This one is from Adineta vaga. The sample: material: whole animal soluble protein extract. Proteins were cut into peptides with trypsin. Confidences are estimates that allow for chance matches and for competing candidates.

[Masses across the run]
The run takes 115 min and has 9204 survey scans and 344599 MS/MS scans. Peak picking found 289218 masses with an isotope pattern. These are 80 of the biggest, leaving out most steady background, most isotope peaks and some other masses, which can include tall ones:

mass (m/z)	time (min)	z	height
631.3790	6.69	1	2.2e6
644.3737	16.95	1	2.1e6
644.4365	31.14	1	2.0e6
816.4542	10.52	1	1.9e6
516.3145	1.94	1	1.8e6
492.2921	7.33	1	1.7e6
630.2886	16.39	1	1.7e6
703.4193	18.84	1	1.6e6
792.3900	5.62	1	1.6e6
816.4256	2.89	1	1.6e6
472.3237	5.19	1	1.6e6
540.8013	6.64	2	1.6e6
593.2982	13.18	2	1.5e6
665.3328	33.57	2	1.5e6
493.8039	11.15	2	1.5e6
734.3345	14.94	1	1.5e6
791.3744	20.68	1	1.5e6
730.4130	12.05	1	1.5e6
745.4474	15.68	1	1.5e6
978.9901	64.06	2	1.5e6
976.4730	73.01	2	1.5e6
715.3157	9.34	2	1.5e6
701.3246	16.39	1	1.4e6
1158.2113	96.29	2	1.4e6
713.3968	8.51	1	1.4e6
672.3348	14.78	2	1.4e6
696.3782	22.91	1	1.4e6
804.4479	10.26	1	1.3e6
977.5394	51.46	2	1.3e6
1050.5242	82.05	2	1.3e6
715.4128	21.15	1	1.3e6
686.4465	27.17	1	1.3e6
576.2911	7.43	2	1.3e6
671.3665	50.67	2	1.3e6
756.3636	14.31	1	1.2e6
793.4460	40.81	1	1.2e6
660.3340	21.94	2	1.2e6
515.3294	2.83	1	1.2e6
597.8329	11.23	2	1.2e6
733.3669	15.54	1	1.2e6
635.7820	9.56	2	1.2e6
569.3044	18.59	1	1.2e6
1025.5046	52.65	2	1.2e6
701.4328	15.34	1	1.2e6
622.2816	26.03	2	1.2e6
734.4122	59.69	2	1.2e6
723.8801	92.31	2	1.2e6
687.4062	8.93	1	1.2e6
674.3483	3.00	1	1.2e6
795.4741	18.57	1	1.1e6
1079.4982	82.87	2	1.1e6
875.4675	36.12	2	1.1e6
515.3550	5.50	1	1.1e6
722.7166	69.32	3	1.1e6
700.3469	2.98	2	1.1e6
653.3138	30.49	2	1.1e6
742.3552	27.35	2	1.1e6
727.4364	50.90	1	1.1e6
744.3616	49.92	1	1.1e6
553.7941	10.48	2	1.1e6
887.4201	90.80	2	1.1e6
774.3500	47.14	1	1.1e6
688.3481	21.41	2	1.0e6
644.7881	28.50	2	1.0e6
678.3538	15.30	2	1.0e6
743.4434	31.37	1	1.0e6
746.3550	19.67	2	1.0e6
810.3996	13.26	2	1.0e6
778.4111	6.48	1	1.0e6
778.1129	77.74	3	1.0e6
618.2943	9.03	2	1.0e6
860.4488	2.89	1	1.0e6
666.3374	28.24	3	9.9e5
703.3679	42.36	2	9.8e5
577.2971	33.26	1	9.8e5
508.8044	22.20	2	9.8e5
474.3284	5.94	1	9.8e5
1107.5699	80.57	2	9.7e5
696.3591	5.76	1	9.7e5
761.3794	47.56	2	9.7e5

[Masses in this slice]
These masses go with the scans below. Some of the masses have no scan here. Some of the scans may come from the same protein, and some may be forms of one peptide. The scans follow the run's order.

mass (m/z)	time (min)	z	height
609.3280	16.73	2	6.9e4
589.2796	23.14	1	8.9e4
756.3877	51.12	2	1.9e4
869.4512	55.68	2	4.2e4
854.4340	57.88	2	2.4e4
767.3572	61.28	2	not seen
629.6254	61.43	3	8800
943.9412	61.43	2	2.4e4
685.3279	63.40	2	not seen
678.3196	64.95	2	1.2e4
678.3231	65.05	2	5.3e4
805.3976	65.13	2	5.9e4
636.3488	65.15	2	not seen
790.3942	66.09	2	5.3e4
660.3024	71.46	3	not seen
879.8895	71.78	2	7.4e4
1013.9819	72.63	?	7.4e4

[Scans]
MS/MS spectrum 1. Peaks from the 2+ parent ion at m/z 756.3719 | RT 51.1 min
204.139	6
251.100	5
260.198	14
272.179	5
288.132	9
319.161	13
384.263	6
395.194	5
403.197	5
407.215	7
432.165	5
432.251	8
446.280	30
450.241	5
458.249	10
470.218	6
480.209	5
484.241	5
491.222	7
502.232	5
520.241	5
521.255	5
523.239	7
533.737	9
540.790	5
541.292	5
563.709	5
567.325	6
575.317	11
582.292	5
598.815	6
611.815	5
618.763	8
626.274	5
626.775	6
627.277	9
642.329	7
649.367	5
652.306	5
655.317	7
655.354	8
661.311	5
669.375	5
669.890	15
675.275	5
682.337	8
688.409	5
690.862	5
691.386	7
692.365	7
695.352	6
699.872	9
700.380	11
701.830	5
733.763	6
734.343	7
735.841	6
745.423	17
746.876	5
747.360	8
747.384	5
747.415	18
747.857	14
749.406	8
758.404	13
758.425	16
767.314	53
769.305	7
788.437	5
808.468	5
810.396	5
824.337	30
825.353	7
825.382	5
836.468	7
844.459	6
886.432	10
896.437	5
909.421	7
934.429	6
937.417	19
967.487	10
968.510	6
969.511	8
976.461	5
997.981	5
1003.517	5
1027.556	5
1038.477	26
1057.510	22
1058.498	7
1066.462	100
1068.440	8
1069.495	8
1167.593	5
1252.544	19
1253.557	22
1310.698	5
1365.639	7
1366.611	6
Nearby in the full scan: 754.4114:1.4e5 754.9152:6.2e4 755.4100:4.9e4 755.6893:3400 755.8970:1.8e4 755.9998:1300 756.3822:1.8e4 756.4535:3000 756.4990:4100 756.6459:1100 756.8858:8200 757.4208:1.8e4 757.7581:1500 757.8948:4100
Candidates, best first:
- RMNYSDGIEWLK (prob. 99%)
Annotation: 260.198 = y2 | 446.280 = y3 | 533.737 = b9^2 | 575.317 = y4 | 626.775 = b10^2 | 627.277 = b10^2 13C | 688.409 = y5 | 745.423 = y6 | 747.360 = parent-18^2 | 747.857 = parent-17^2 | 767.314 = b6 | 824.337 = b7 | 909.421 = a8 | 937.417 = b8 | 1066.462 = b9 | 1252.544 = b10 | 1253.557 = b10 13C | 1365.639 = b11

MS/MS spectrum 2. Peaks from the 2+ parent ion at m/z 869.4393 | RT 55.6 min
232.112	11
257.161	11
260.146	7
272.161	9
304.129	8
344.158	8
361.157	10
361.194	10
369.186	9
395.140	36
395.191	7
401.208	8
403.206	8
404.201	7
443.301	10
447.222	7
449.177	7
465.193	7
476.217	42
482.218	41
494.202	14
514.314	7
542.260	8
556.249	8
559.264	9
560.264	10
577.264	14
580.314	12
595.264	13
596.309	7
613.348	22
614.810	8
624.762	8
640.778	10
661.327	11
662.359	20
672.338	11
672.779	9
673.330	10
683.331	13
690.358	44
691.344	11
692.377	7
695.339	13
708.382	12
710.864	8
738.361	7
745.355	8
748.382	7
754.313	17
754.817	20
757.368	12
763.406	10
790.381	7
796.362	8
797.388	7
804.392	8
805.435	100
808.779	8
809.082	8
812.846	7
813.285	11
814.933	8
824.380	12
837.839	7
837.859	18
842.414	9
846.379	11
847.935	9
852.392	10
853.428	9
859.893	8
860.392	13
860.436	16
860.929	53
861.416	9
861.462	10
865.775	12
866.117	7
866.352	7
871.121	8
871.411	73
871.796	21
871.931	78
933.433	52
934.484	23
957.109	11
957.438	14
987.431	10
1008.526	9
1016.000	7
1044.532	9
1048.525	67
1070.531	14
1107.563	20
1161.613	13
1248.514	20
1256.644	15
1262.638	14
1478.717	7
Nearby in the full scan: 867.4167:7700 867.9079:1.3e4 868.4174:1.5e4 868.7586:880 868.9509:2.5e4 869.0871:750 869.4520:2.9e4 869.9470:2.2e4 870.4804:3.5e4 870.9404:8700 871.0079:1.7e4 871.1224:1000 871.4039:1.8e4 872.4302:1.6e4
Candidates, best first:
- KMTDTINEPILFC[Carbamidomethyl]R (prob. 99%)
Annotation: 260.146 = b2 | 344.158 = b3-17 | 361.194 = b3 | 465.193 = y3-17 | 476.217 = b4 | 482.218 = y3 | 559.264 = b5-18 | 577.264 = b5 | 672.338 = b6-18 | 673.330 = b6-17 | 690.358 = b6 | 708.382 = y5 | 804.392 = b7 | 805.435 = y6 | 860.436 = parent-18^2 | 860.929 = parent-17^2 | 933.433 = b8 | 934.484 = y7 | 1048.525 = y8 | 1161.613 = y9 | 1256.644 = b11 | 1262.638 = y10 | 1478.717 = y12

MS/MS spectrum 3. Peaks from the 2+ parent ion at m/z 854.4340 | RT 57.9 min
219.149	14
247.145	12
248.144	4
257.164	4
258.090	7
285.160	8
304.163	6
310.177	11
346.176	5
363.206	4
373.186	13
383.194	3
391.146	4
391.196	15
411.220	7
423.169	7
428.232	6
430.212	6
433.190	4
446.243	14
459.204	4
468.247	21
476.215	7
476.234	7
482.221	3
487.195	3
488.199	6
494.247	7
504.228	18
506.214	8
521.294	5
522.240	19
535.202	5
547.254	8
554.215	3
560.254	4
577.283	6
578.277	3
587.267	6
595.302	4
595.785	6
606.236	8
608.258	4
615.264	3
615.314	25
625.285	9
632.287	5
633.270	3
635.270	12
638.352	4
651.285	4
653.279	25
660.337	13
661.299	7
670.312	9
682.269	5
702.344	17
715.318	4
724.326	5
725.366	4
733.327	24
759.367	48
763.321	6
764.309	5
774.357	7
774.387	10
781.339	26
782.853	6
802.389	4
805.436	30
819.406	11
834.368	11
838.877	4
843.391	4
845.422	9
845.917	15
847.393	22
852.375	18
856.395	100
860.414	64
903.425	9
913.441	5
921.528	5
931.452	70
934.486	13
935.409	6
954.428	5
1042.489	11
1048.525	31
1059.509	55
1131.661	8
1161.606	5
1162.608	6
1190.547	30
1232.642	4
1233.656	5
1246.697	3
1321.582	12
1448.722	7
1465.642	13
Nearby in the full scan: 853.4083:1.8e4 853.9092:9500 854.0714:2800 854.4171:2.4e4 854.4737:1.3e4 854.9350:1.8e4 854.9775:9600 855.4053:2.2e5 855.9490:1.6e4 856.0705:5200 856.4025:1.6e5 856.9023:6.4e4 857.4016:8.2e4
Candidates, best first:
- KMTDAINEPILFC[Carbamidomethyl]R (prob. 90%)
Annotation: 476.215 = b4 | 482.221 = y3 | 547.254 = b5 | 578.277 = y4-17 | 595.302 = y4 | 660.337 = b6 | 774.387 = b7 | 805.436 = y6 | 845.422 = parent-18^2 | 845.917 = parent-17^2 | 903.425 = b8 | 934.486 = y7 | 1048.525 = y8 | 1161.606 = y9 | 1162.608 = y9 13C | 1232.642 = y10 | 1448.722 = y12

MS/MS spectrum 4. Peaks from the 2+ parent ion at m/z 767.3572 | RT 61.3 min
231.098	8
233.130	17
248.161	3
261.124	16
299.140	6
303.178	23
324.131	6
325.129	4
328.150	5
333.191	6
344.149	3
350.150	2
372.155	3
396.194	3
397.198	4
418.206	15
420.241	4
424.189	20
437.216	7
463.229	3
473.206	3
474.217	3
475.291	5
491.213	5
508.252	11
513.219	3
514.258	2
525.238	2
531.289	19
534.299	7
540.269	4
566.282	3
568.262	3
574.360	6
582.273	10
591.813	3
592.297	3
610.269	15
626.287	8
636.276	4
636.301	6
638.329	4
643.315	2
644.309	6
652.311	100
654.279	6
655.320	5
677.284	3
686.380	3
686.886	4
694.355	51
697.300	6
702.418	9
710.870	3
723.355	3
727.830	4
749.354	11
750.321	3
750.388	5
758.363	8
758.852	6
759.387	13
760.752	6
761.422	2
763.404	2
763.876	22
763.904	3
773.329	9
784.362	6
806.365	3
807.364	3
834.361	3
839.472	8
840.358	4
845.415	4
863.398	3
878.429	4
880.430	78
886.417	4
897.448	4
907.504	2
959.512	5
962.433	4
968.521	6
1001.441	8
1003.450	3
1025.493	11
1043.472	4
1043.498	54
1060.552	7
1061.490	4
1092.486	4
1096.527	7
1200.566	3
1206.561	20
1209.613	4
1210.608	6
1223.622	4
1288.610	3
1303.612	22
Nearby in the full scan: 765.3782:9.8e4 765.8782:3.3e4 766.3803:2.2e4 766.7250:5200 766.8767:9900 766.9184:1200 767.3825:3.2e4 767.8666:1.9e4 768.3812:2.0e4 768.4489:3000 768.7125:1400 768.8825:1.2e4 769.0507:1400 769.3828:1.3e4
Candidates, best first:
- TEPYYWYLDQR (prob. 99%)
Annotation: 231.098 = b2 | 233.130 = internal PY-28 | 261.124 = internal PY | 303.178 = y2 | 328.150 = b3 | 350.150 = internal YW | 418.206 = y3 | 424.189 = internal PYY | 473.206 = b4-18 | 491.213 = b4 | 514.258 = y4-17 | 531.289 = y4 | 610.269 = internal PYYW | 626.287 = a5 | 652.311 = y9^2 | 654.279 = b5 | 694.355 = y5 | 773.329 = internal PYYWY | 840.358 = b6 | 880.430 = y6 | 886.417 = internal PYYWYL | 1025.493 = y7-18 | 1043.498 = y7 | 1206.561 = y8 | 1303.612 = y9

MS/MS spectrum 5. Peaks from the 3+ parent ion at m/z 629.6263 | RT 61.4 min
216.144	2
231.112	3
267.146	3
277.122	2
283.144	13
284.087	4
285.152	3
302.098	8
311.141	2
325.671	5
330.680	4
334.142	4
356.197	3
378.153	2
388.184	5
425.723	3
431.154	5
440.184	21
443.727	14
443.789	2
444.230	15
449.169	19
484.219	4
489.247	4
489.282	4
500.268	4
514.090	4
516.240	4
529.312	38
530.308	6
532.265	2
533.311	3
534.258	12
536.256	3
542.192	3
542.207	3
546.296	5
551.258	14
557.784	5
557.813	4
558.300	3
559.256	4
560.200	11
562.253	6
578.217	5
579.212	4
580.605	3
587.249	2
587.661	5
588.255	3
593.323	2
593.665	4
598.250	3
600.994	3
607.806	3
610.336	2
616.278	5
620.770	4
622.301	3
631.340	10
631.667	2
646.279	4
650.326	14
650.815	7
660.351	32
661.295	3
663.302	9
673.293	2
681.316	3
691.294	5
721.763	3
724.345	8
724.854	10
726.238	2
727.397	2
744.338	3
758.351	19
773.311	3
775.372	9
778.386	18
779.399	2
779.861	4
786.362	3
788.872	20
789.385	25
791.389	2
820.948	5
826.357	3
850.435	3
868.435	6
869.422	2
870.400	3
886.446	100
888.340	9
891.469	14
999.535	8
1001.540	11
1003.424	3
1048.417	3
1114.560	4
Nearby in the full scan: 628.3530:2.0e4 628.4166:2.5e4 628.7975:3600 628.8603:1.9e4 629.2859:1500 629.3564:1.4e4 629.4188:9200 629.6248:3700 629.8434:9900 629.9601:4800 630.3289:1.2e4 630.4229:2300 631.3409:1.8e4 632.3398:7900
Candidates, best first:
- FYEFGEDIPEMPERK (prob. 99%)
Annotation: 283.144 = a2 | 284.087 = internal GED-18 | 302.098 = internal GED | 311.141 = b2 | 330.680 = y5^2 | 334.142 = internal EFG | 440.184 = b3 | 443.727 = y7^2 | 444.230 = y7^2 13C | 449.169 = internal FGED | 500.268 = y8^2 | 529.312 = y4 | 557.784 = y9^2 | 559.256 = a4 | 580.605 = y14^3 | 587.249 = b4 | 622.301 = y10^2 | 650.815 = y11^2 | 660.351 = y5 | 724.345 = y12^2 | 773.311 = b6 | 779.861 = y13-18^2 | 788.872 = y13^2 | 789.385 = y6 | 868.435 = y7-18 | 869.422 = y7-17 | 870.400 = y14^2 | 886.446 = y7 | 888.340 = b7 | 999.535 = y8 | 1114.560 = y9

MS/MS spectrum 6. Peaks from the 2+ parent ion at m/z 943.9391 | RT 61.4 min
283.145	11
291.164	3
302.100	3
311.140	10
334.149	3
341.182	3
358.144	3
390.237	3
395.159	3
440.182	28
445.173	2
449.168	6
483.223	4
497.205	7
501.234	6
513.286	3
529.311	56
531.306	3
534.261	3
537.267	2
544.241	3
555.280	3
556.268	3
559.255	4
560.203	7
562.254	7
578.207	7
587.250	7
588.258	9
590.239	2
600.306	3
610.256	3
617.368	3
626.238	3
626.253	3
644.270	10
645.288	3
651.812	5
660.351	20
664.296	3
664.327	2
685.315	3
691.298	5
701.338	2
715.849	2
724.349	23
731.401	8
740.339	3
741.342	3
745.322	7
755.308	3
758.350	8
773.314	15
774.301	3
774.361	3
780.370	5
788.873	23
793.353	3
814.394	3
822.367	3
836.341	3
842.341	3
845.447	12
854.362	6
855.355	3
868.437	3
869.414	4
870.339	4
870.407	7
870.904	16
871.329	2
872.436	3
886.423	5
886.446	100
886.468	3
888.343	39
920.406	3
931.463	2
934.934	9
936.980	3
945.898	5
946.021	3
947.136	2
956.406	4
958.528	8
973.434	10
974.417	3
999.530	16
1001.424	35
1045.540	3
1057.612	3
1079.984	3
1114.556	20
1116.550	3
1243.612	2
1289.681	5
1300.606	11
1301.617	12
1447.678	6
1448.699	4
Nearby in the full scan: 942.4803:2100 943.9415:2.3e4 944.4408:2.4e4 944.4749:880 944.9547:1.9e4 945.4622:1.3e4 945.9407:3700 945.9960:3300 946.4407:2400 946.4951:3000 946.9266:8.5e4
Same neutral mass as scan 5, at another charge and at about the same time. The peaks in common include that scan's y4, y5, y7, y8, y9, y12^2, y13^2 and y14^2.
Candidates, best first:
- FYEFGEDIPEMPERK (prob. 99%)
Annotation: 283.145 = a2 | 302.100 = internal GED | 311.140 = b2 | 358.144 = internal PEM | 440.182 = b3 | 449.168 = internal FGED | 497.205 = internal YEFG | 529.311 = y4 | 559.255 = a4 | 587.250 = b4 | 644.270 = b5 | 660.351 = y5 | 724.349 = y12^2 | 740.339 = internal PEMPER | 745.322 = a6 | 755.308 = b6-18 | 773.314 = b6 | 788.873 = y13^2 | 868.437 = y7-18 | 869.414 = y7-17 | 870.339 = b7-18 | 870.407 = y14^2 | 886.446 = y7 | 888.343 = b7 | 934.934 = parent-18^2 | 973.434 = a8 | 999.530 = y8 | 1001.424 = b8 | 1114.556 = y9 | 1447.678 = y12

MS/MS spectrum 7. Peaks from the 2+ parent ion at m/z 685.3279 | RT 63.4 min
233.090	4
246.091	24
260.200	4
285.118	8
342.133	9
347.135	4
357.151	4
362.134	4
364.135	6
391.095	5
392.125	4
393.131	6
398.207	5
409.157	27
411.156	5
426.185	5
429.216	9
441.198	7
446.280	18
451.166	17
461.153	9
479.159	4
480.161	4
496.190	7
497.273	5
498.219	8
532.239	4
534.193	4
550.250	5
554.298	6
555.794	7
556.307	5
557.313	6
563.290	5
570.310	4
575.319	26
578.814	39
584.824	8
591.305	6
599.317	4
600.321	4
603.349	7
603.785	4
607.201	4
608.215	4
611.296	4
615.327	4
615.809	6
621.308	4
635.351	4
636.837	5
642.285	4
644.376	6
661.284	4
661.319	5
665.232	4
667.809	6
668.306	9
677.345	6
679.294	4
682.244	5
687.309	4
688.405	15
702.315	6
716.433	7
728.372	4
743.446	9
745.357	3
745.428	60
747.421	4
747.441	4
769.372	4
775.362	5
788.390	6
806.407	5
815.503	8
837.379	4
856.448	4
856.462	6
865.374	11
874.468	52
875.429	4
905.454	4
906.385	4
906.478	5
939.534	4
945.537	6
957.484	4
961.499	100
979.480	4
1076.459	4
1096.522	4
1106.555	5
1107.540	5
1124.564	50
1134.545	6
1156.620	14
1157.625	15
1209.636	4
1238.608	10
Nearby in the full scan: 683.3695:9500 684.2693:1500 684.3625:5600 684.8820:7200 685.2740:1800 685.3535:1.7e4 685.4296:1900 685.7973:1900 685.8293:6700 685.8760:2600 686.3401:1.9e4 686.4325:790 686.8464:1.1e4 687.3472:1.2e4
Candidates, best first:
- MNYSEGIEWLK (prob. 99%)
Annotation: 246.091 = b2 | 260.200 = y2 | 392.125 = b3-17 | 409.157 = b3 | 429.216 = internal IEW | 446.280 = y3 | 479.159 = b4-17 | 496.190 = b4 | 557.313 = y4-18 | 575.319 = y4 | 611.296 = y10-17^2 | 665.232 = b6-17 | 682.244 = b6 | 688.405 = y5 | 745.428 = y6 | 856.462 = y7-18 | 874.468 = y7 | 961.499 = y8 | 1106.555 = y9-18 | 1107.540 = y9-17 | 1124.564 = y9 | 1238.608 = y10
Probable co-eluting peptide: VLPDEVLNTLQK (2+, m/z 684.89): 603.349 = y5 | 716.433 = y6 | 815.503 = y7 | 1156.620 = y10

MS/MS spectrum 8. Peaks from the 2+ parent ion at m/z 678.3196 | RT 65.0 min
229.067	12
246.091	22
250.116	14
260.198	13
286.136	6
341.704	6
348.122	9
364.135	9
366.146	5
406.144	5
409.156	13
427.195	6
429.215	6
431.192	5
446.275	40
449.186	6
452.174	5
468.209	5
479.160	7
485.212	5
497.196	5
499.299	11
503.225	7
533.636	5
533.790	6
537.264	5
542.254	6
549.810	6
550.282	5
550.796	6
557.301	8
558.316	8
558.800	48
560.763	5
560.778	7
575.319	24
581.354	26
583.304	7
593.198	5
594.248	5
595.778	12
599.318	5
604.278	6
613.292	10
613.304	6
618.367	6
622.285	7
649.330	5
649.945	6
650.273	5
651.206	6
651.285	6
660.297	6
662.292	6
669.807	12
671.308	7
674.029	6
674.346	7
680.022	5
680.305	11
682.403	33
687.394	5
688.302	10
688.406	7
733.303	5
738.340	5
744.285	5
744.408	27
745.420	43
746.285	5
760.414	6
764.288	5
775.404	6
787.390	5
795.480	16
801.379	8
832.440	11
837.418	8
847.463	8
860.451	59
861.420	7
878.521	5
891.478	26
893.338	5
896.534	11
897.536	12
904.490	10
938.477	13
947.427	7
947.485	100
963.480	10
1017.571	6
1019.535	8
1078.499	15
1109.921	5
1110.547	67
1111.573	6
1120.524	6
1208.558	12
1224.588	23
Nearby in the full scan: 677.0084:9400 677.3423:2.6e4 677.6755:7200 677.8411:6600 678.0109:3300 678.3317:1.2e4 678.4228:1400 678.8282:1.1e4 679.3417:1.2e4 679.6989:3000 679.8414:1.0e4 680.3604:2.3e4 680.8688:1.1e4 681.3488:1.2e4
Relative to scan 1, this peptide measures about 156.10 Da lighter. Recurring here: scan 1's y2, y3, y4, y5 and y6.
Candidates, best first:
- MNYSDGIEWLK (prob. 99%)
Annotation: 229.067 = b2-17 | 246.091 = b2 | 260.198 = y2 | 409.156 = b3 | 429.215 = internal IEW | 446.275 = y3 | 479.160 = b4-17 | 557.301 = y4-18 | 575.319 = y4 | 593.198 = b5-18 | 604.278 = y10-17^2 | 651.206 = b6-17 | 669.807 = parent-17^2 | 688.406 = y5 | 745.420 = y6 | 764.288 = b7-17 | 860.451 = y7 | 893.338 = b8-17 | 947.485 = y8 | 1110.547 = y9 | 1224.588 = y10

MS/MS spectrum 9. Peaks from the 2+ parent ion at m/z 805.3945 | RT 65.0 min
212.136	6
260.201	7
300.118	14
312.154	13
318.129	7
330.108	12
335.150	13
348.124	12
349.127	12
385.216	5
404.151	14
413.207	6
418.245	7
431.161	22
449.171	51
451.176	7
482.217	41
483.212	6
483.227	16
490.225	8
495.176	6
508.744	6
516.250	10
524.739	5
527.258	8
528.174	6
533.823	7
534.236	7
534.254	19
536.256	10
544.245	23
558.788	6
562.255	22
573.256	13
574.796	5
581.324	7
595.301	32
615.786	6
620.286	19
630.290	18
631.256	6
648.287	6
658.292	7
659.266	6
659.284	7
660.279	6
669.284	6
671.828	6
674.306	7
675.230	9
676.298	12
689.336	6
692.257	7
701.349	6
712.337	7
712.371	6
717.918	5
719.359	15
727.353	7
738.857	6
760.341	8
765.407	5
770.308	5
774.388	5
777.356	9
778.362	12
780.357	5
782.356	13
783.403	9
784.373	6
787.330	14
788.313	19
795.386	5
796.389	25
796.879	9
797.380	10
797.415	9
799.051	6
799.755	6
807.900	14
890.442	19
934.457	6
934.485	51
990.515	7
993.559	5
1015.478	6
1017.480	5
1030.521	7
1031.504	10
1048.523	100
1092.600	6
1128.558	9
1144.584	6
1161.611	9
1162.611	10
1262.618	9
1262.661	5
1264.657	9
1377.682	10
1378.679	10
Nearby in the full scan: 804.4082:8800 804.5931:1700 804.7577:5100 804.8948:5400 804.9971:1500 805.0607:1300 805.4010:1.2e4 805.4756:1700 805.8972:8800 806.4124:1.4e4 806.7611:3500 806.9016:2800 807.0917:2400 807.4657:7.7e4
Against scan 2, this peptide measures about 128.09 Da lighter. Shared peaks include scan 2's y3, y7, y8, y9 and y10. Moved by the same mass: that scan's b4 to 348.124 (b3 here), b5 to 449.171 (b4 here), b6 to 562.255 (b5 here), b7 to 676.298 (b6 here), b11 to 1128.558 (b10 here).
Candidates, best first:
- MTDTINEPILFC[Carbamidomethyl]R (prob. 99%)
Annotation: 300.118 = internal TDT-18 | 318.129 = internal TDT | 330.108 = b3-18 | 335.150 = y2 | 348.124 = b3 | 431.161 = b4-18 | 449.171 = b4 | 482.217 = y3 | 516.250 = y8-17^2 | 544.245 = b5-18 | 562.255 = b5 | 595.301 = y4 | 658.292 = b6-18 | 659.266 = b6-17 | 676.298 = b6 | 689.336 = y11^2 | 787.330 = b7-18 | 788.313 = b7-17 | 796.389 = parent-18^2 | 796.879 = parent-17^2 | 797.380 = parent-17^2 13C | 934.485 = y7 | 1015.478 = b9 | 1030.521 = y8-18 | 1031.504 = y8-17 | 1048.523 = y8 | 1128.558 = b10 | 1144.584 = y9-17 | 1161.611 = y9 | 1162.611 = y9 13C | 1262.661 = y10 | 1377.682 = y11 | 1378.679 = y11 13C

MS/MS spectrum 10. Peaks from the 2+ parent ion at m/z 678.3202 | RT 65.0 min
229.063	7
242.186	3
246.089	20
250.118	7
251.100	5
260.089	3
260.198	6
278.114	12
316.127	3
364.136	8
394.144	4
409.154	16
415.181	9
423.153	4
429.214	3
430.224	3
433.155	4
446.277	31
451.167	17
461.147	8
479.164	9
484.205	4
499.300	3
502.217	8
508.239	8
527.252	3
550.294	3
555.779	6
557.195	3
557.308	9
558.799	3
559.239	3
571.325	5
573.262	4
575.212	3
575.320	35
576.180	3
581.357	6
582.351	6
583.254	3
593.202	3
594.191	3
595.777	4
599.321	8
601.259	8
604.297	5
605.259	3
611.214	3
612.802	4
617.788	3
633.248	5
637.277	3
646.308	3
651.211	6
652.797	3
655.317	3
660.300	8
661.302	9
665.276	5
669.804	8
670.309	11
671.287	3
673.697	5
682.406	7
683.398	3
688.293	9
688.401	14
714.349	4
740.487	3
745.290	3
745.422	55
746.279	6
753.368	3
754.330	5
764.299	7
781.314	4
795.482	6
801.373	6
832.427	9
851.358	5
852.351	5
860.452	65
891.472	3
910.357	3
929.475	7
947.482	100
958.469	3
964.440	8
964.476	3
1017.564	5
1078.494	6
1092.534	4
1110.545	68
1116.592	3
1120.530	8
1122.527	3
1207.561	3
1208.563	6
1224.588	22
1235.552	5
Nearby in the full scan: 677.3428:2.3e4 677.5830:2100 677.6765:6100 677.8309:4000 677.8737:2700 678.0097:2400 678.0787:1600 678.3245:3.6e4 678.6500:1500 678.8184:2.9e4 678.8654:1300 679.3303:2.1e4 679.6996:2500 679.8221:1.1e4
Same precursor as scan 8 and at about the same time. Shared peaks include that scan's y3, y4, y5, y6, y7, y8, y9 and y10.
Candidates, best first:
- MNYSDGIEWLK (prob. 99%)
Annotation: 229.063 = b2-17 | 242.186 = y2-18 | 246.089 = b2 | 250.118 = internal NY-28 | 260.089 = internal SDG | 260.198 = y2 | 278.114 = internal NY | 316.127 = internal EW | 409.154 = b3 | 415.181 = internal DGIE | 423.153 = internal YSDG | 429.214 = internal IEW | 446.277 = y3 | 479.164 = b4-17 | 555.779 = y9^2 | 557.308 = y4-18 | 575.320 = y4 | 593.202 = b5-18 | 594.191 = b5-17 | 611.214 = b5 | 612.802 = y10^2 | 651.211 = b6-17 | 669.804 = parent-17^2 | 670.309 = parent-17^2 13C | 688.401 = y5 | 745.422 = y6 | 764.299 = b7-17 | 781.314 = b7 | 860.452 = y7 | 910.357 = b8 | 929.475 = y8-18 | 947.482 = y8 | 1092.534 = y9-18 | 1110.545 = y9 | 1207.561 = y10-17 | 1224.588 = y10

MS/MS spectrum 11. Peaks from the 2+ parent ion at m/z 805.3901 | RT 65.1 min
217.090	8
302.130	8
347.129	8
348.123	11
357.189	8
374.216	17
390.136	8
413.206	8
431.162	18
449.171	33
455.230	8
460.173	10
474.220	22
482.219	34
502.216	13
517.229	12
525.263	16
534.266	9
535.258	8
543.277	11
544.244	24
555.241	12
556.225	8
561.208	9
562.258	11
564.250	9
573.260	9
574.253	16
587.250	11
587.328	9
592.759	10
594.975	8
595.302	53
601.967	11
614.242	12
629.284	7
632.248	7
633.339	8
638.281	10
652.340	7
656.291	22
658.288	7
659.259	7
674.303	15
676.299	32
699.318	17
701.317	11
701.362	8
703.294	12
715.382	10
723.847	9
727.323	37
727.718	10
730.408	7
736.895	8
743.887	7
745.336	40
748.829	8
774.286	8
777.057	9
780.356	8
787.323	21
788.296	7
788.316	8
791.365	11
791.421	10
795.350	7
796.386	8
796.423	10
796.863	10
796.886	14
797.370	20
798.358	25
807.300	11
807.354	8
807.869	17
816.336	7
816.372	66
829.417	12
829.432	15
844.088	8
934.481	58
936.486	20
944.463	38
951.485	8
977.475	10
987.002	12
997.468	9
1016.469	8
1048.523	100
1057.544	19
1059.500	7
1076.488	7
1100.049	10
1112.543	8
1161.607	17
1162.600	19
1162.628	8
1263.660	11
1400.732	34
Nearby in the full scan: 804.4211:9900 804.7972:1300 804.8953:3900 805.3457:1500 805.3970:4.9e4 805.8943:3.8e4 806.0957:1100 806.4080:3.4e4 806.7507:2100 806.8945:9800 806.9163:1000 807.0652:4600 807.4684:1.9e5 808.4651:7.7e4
Same precursor as scan 9 and at about the same time. Recurring here: scan 9's b4, b5, b6, y3, y4, y7, y8 and y9.
Candidates, best first:
- MTDTINEPILFC[Carbamidomethyl]R (prob. 99%)
Annotation: 348.123 = b3 | 431.162 = b4-18 | 449.171 = b4 | 482.219 = y3 | 544.244 = b5-18 | 562.258 = b5 | 595.302 = y4 | 658.288 = b6-18 | 676.299 = b6 | 787.323 = b7-18 | 788.316 = b7-17 | 796.386 = parent-18^2 | 796.886 = parent-17^2 | 934.481 = y7 | 997.468 = b9-18 | 1048.523 = y8 | 1161.607 = y9

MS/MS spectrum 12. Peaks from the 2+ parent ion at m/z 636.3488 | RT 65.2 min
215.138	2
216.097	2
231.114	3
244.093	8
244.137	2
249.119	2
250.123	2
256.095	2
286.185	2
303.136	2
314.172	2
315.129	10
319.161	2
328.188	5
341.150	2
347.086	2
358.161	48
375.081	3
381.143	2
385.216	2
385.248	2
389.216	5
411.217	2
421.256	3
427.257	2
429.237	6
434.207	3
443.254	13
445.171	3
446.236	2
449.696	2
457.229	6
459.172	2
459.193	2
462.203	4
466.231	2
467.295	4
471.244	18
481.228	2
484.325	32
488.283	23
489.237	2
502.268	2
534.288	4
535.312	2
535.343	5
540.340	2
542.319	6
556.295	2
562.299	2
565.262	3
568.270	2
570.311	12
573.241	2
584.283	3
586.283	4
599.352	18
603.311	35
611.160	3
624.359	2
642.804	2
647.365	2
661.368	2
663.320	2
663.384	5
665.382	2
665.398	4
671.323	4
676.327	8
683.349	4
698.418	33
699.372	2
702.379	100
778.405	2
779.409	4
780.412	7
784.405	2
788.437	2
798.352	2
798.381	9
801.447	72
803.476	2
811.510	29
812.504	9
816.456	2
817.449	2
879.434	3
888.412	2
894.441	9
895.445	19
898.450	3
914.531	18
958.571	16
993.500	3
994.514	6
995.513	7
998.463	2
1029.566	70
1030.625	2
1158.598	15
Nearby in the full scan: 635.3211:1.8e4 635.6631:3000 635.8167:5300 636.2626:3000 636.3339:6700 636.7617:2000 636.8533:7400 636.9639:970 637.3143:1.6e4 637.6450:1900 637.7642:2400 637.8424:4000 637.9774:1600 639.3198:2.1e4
Candidates, best first:
- IEDLVVDVVDR (prob. 99%)
Annotation: 215.138 = a2 | 314.172 = internal VVD | 328.188 = internal DLV | 358.161 = b3 | 389.216 = y3 | 427.257 = internal DLVV | 457.229 = internal EDLV | 471.244 = b4 | 488.283 = y4 | 542.319 = a5 | 570.311 = b5 | 586.283 = y5-17 | 603.311 = y5 | 702.379 = y6 | 784.405 = b7 | 801.447 = y7 | 914.531 = y8 | 1029.566 = y9 | 1158.598 = y10

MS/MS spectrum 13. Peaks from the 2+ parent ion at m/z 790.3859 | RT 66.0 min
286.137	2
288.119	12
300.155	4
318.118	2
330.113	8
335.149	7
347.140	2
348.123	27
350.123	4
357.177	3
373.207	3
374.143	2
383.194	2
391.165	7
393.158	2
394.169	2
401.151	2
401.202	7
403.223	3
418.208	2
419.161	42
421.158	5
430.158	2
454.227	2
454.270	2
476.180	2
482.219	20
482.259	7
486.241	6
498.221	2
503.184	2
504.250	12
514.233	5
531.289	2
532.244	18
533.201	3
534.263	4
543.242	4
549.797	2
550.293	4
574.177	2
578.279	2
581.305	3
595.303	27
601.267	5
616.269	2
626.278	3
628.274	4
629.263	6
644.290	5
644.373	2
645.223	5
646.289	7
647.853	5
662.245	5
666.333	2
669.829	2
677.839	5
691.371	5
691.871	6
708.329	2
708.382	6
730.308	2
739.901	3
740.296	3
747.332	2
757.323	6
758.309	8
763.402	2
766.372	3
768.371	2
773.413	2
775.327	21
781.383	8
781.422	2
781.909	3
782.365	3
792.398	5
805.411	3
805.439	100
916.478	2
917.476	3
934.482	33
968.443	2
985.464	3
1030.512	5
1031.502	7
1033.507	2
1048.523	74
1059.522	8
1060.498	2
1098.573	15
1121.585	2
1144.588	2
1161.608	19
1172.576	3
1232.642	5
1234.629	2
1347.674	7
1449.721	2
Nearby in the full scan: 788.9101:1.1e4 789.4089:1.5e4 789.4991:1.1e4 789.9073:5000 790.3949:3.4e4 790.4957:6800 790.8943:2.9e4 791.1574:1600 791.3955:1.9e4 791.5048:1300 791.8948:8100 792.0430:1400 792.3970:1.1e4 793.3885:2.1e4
Compared with scan 3, this peptide measures about 128.10 Da lighter. Recurring here: that scan's y3, y4, y6, y7, y8, y9 and y10. Moved by the same mass: that scan's b4 to 348.123 (b3 here), b5 to 419.161 (b4 here), b6 to 532.244 (b5 here), b7 to 646.289 (b6 here), b8 to 775.327 (b7 here).
Candidates, best first:
- MTDAINEPILFC[Carbamidomethyl]R (prob. 99%)
Annotation: 288.119 = internal TDA | 300.155 = internal DAI | 330.113 = b3-18 | 335.149 = y2 | 348.123 = b3 | 357.177 = internal INE | 391.165 = a4 | 401.151 = b4-18 | 401.202 = internal TDAI | 403.223 = y6^2 | 419.161 = b4 | 454.227 = internal INEP | 482.219 = y3 | 504.250 = a5 | 514.233 = b5-18 | 532.244 = b5 | 578.279 = y4-17 | 581.305 = y9^2 | 595.303 = y4 | 628.274 = b6-18 | 629.263 = b6-17 | 646.289 = b6 | 708.382 = y5 | 747.332 = a7 | 757.323 = b7-18 | 758.309 = b7-17 | 775.327 = b7 | 781.383 = parent-18^2 | 805.439 = y6 | 916.478 = y7-18 | 934.482 = y7 | 968.443 = b9-17 | 985.464 = b9 | 1030.512 = y8-18 | 1031.502 = y8-17 | 1048.523 = y8 | 1144.588 = y9-17 | 1161.608 = y9 | 1232.642 = y10 | 1347.674 = y11

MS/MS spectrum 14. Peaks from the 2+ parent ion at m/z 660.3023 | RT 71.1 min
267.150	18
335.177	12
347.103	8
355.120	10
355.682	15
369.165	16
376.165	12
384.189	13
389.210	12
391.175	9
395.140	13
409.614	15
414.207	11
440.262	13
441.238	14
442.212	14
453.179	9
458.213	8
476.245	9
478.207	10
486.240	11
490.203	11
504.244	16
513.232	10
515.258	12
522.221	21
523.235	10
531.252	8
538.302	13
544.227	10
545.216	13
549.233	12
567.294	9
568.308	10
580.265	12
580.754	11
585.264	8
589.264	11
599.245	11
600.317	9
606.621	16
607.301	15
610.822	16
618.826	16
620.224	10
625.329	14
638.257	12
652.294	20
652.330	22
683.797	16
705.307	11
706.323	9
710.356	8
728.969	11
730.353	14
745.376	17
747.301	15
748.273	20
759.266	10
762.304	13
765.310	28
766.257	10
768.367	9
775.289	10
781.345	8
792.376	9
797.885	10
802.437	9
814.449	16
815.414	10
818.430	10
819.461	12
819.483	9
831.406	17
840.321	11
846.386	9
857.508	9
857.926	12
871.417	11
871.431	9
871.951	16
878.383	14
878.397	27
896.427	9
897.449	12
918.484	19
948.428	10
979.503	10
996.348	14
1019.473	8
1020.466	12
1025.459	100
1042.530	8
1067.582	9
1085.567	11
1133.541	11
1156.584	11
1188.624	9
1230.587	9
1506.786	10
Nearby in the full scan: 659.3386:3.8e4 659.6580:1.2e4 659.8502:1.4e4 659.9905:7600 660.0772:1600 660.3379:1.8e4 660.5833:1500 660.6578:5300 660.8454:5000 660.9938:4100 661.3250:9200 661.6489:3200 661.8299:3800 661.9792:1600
Candidates, best first:
- FFFIQDMDEK (prob. 99%)
Annotation: 267.150 = a2 | 391.175 = y3 | 442.212 = b3 | 504.244 = internal FIQD | 513.232 = y8^2 | 522.221 = y4 | 620.224 = y5-17 | 747.301 = y6-18 | 748.273 = y6-17 | 765.310 = y6 | 781.345 = b6-17 | 878.397 = y7 | 1025.459 = y8

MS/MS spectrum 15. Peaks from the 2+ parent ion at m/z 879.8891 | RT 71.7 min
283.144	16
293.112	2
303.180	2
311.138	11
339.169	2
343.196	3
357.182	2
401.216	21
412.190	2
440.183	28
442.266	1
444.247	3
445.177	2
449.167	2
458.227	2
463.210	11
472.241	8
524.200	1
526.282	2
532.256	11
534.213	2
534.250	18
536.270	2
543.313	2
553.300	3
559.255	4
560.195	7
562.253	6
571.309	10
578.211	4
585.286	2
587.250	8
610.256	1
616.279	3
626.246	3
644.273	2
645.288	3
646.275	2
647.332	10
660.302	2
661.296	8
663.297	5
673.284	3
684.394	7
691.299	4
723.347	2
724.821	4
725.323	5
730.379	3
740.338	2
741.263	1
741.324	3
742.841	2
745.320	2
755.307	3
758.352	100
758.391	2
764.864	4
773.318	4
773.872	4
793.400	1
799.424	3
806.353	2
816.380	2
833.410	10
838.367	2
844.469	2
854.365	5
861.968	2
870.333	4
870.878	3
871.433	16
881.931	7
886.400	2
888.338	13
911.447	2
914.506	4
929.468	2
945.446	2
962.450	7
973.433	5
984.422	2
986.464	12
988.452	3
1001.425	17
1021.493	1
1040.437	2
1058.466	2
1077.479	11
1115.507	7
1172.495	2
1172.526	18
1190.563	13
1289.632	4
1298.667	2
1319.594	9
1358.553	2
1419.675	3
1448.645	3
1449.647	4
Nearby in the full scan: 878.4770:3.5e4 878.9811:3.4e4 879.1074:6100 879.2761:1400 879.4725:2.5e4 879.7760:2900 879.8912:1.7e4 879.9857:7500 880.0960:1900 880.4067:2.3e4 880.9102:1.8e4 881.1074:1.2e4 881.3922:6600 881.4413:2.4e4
Against scan 5, this peptide measures about 128.09 Da lighter. Recurring here: scan 5's b2, b3, b4, b6 and b7. Moved by the same mass: scan 5's y4 to 401.216 (y3 here), y5 to 532.256 (y4 here), y6 to 661.296 (y5 here), y7 to 758.352 (y6 here), y8 to 871.433 (y7 here).
Candidates, best first:
- FYEFGEDIPEMPER (prob. 99%)
Annotation: 283.144 = a2 | 293.112 = internal YE | 311.138 = b2 | 401.216 = y3 | 412.190 = a3 | 440.183 = b3 | 449.167 = internal FGED | 532.256 = y4 | 559.255 = a4 | 587.250 = b4 | 616.279 = a5 | 644.273 = b5 | 660.302 = y11^2 | 661.296 = y5 | 724.821 = y12^2 | 725.323 = y12^2 13C | 740.338 = y6-18 | 741.324 = y6-17 | 745.320 = a6 | 755.307 = b6-18 | 758.352 = y6 | 773.318 = b6 | 806.353 = y13^2 | 870.333 = b7-18 | 870.878 = parent-18^2 | 871.433 = y7 | 888.338 = b7 | 973.433 = a8 | 986.464 = y8 | 1001.425 = b8 | 1115.507 = y9 | 1172.526 = y10 | 1319.594 = y11 | 1358.553 = b11 | 1448.645 = y12 | 1449.647 = y12 13C

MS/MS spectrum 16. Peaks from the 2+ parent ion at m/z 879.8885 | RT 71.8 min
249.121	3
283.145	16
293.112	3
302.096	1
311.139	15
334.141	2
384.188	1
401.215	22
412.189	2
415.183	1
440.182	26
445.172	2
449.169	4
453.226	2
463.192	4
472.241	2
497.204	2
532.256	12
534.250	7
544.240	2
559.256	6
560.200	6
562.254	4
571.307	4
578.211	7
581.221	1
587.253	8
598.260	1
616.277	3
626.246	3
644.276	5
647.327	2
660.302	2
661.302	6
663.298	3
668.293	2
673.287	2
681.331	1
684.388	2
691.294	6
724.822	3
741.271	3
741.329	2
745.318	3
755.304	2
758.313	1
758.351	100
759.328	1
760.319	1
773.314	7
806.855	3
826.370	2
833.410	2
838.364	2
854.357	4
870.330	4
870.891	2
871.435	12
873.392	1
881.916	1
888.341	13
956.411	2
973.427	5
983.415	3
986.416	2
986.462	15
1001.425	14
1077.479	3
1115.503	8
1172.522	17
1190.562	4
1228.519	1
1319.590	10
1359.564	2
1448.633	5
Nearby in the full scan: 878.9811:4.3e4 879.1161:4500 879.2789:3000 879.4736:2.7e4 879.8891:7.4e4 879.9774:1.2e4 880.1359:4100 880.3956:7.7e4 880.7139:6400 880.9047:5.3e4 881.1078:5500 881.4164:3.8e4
Same precursor as scan 15 and at about the same time. Recurring here: scan 15's y7, y8, y9, y10, y11, y11^2, y12 and y12^2.
Candidates, best first:
- FYEFGEDIPEMPER (prob. 99%)
Annotation: 283.145 = a2 | 293.112 = internal YE | 311.139 = b2 | 334.141 = internal EFG | 384.188 = y3-17 | 401.215 = y3 | 412.189 = a3 | 415.183 = internal GEDI | 440.182 = b3 | 449.169 = internal FGED | 497.204 = internal YEFG | 532.256 = y4 | 559.256 = a4 | 587.253 = b4 | 616.277 = a5 | 644.276 = b5 | 660.302 = y11^2 | 661.302 = y5 | 724.822 = y12^2 | 741.329 = y6-17 | 745.318 = a6 | 755.304 = b6-18 | 758.351 = y6 | 773.314 = b6 | 870.330 = b7-18 | 870.891 = parent-18^2 | 871.435 = y7 | 888.341 = b7 | 973.427 = a8 | 983.415 = b8-18 | 986.462 = y8 | 1001.425 = b8 | 1115.503 = y9 | 1172.522 = y10 | 1319.590 = y11 | 1448.633 = y12

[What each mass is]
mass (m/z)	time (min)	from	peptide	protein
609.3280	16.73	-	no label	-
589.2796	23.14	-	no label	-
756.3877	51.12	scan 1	RMNYSDGIEWLK	Asparagine--tRNA ligase, cytoplasmic (A0A813R8R2)
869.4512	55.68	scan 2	KMTDTINEPILFC[Carbamidomethyl]R	a variant or close relative of Asparagine--tRNA ligase, cytoplasmic (A0A813R8R2)
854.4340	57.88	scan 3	KMTDAINEPILFC[Carbamidomethyl]R	Asparagine--tRNA ligase, cytoplasmic (A0A813R8R2)
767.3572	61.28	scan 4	TEPYYWYLDQR	a variant or close relative of Asparagine--tRNA ligase, cytoplasmic (A0A813R8R2)
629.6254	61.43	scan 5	FYEFGEDIPEMPERK	Asparagine--tRNA ligase, cytoplasmic (A0A813R8R2)
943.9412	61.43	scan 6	FYEFGEDIPEMPERK	Asparagine--tRNA ligase, cytoplasmic (A0A813R8R2)
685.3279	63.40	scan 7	MNYSEGIEWLK	a variant or close relative of Asparagine--tRNA ligase, cytoplasmic (A0A813R8R2)
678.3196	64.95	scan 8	MNYSDGIEWLK	Asparagine--tRNA ligase, cytoplasmic (A0A813R8R2)
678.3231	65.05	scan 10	MNYSDGIEWLK	Asparagine--tRNA ligase, cytoplasmic (A0A813R8R2)
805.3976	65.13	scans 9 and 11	MTDTINEPILFC[Carbamidomethyl]R	a variant or close relative of Asparagine--tRNA ligase, cytoplasmic (A0A813R8R2)
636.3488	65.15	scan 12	IEDLVVDVVDR	Asparagine--tRNA ligase, cytoplasmic (A0A813R8R2)
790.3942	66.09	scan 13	MTDAINEPILFC[Carbamidomethyl]R	Asparagine--tRNA ligase, cytoplasmic (A0A813R8R2)
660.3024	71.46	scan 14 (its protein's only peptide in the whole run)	FFFIQDMDEK	Receptor for retinol uptake STRA6 (A0A814TMJ3) (rests on one peptide)
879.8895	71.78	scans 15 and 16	FYEFGEDIPEMPER	Asparagine--tRNA ligase, cytoplasmic (A0A813R8R2)
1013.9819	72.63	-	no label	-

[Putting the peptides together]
- Scans 1, 2, 3, 4, 5, 6, 7, 8, 9, 10, 11, 12, 13, 15 and 16: 11 peptides of Asparagine--tRNA ligase, cytoplasmic (EDS130_LOCUS24349, A0A813R8R2, Adineta ricciae) or of its close relatives.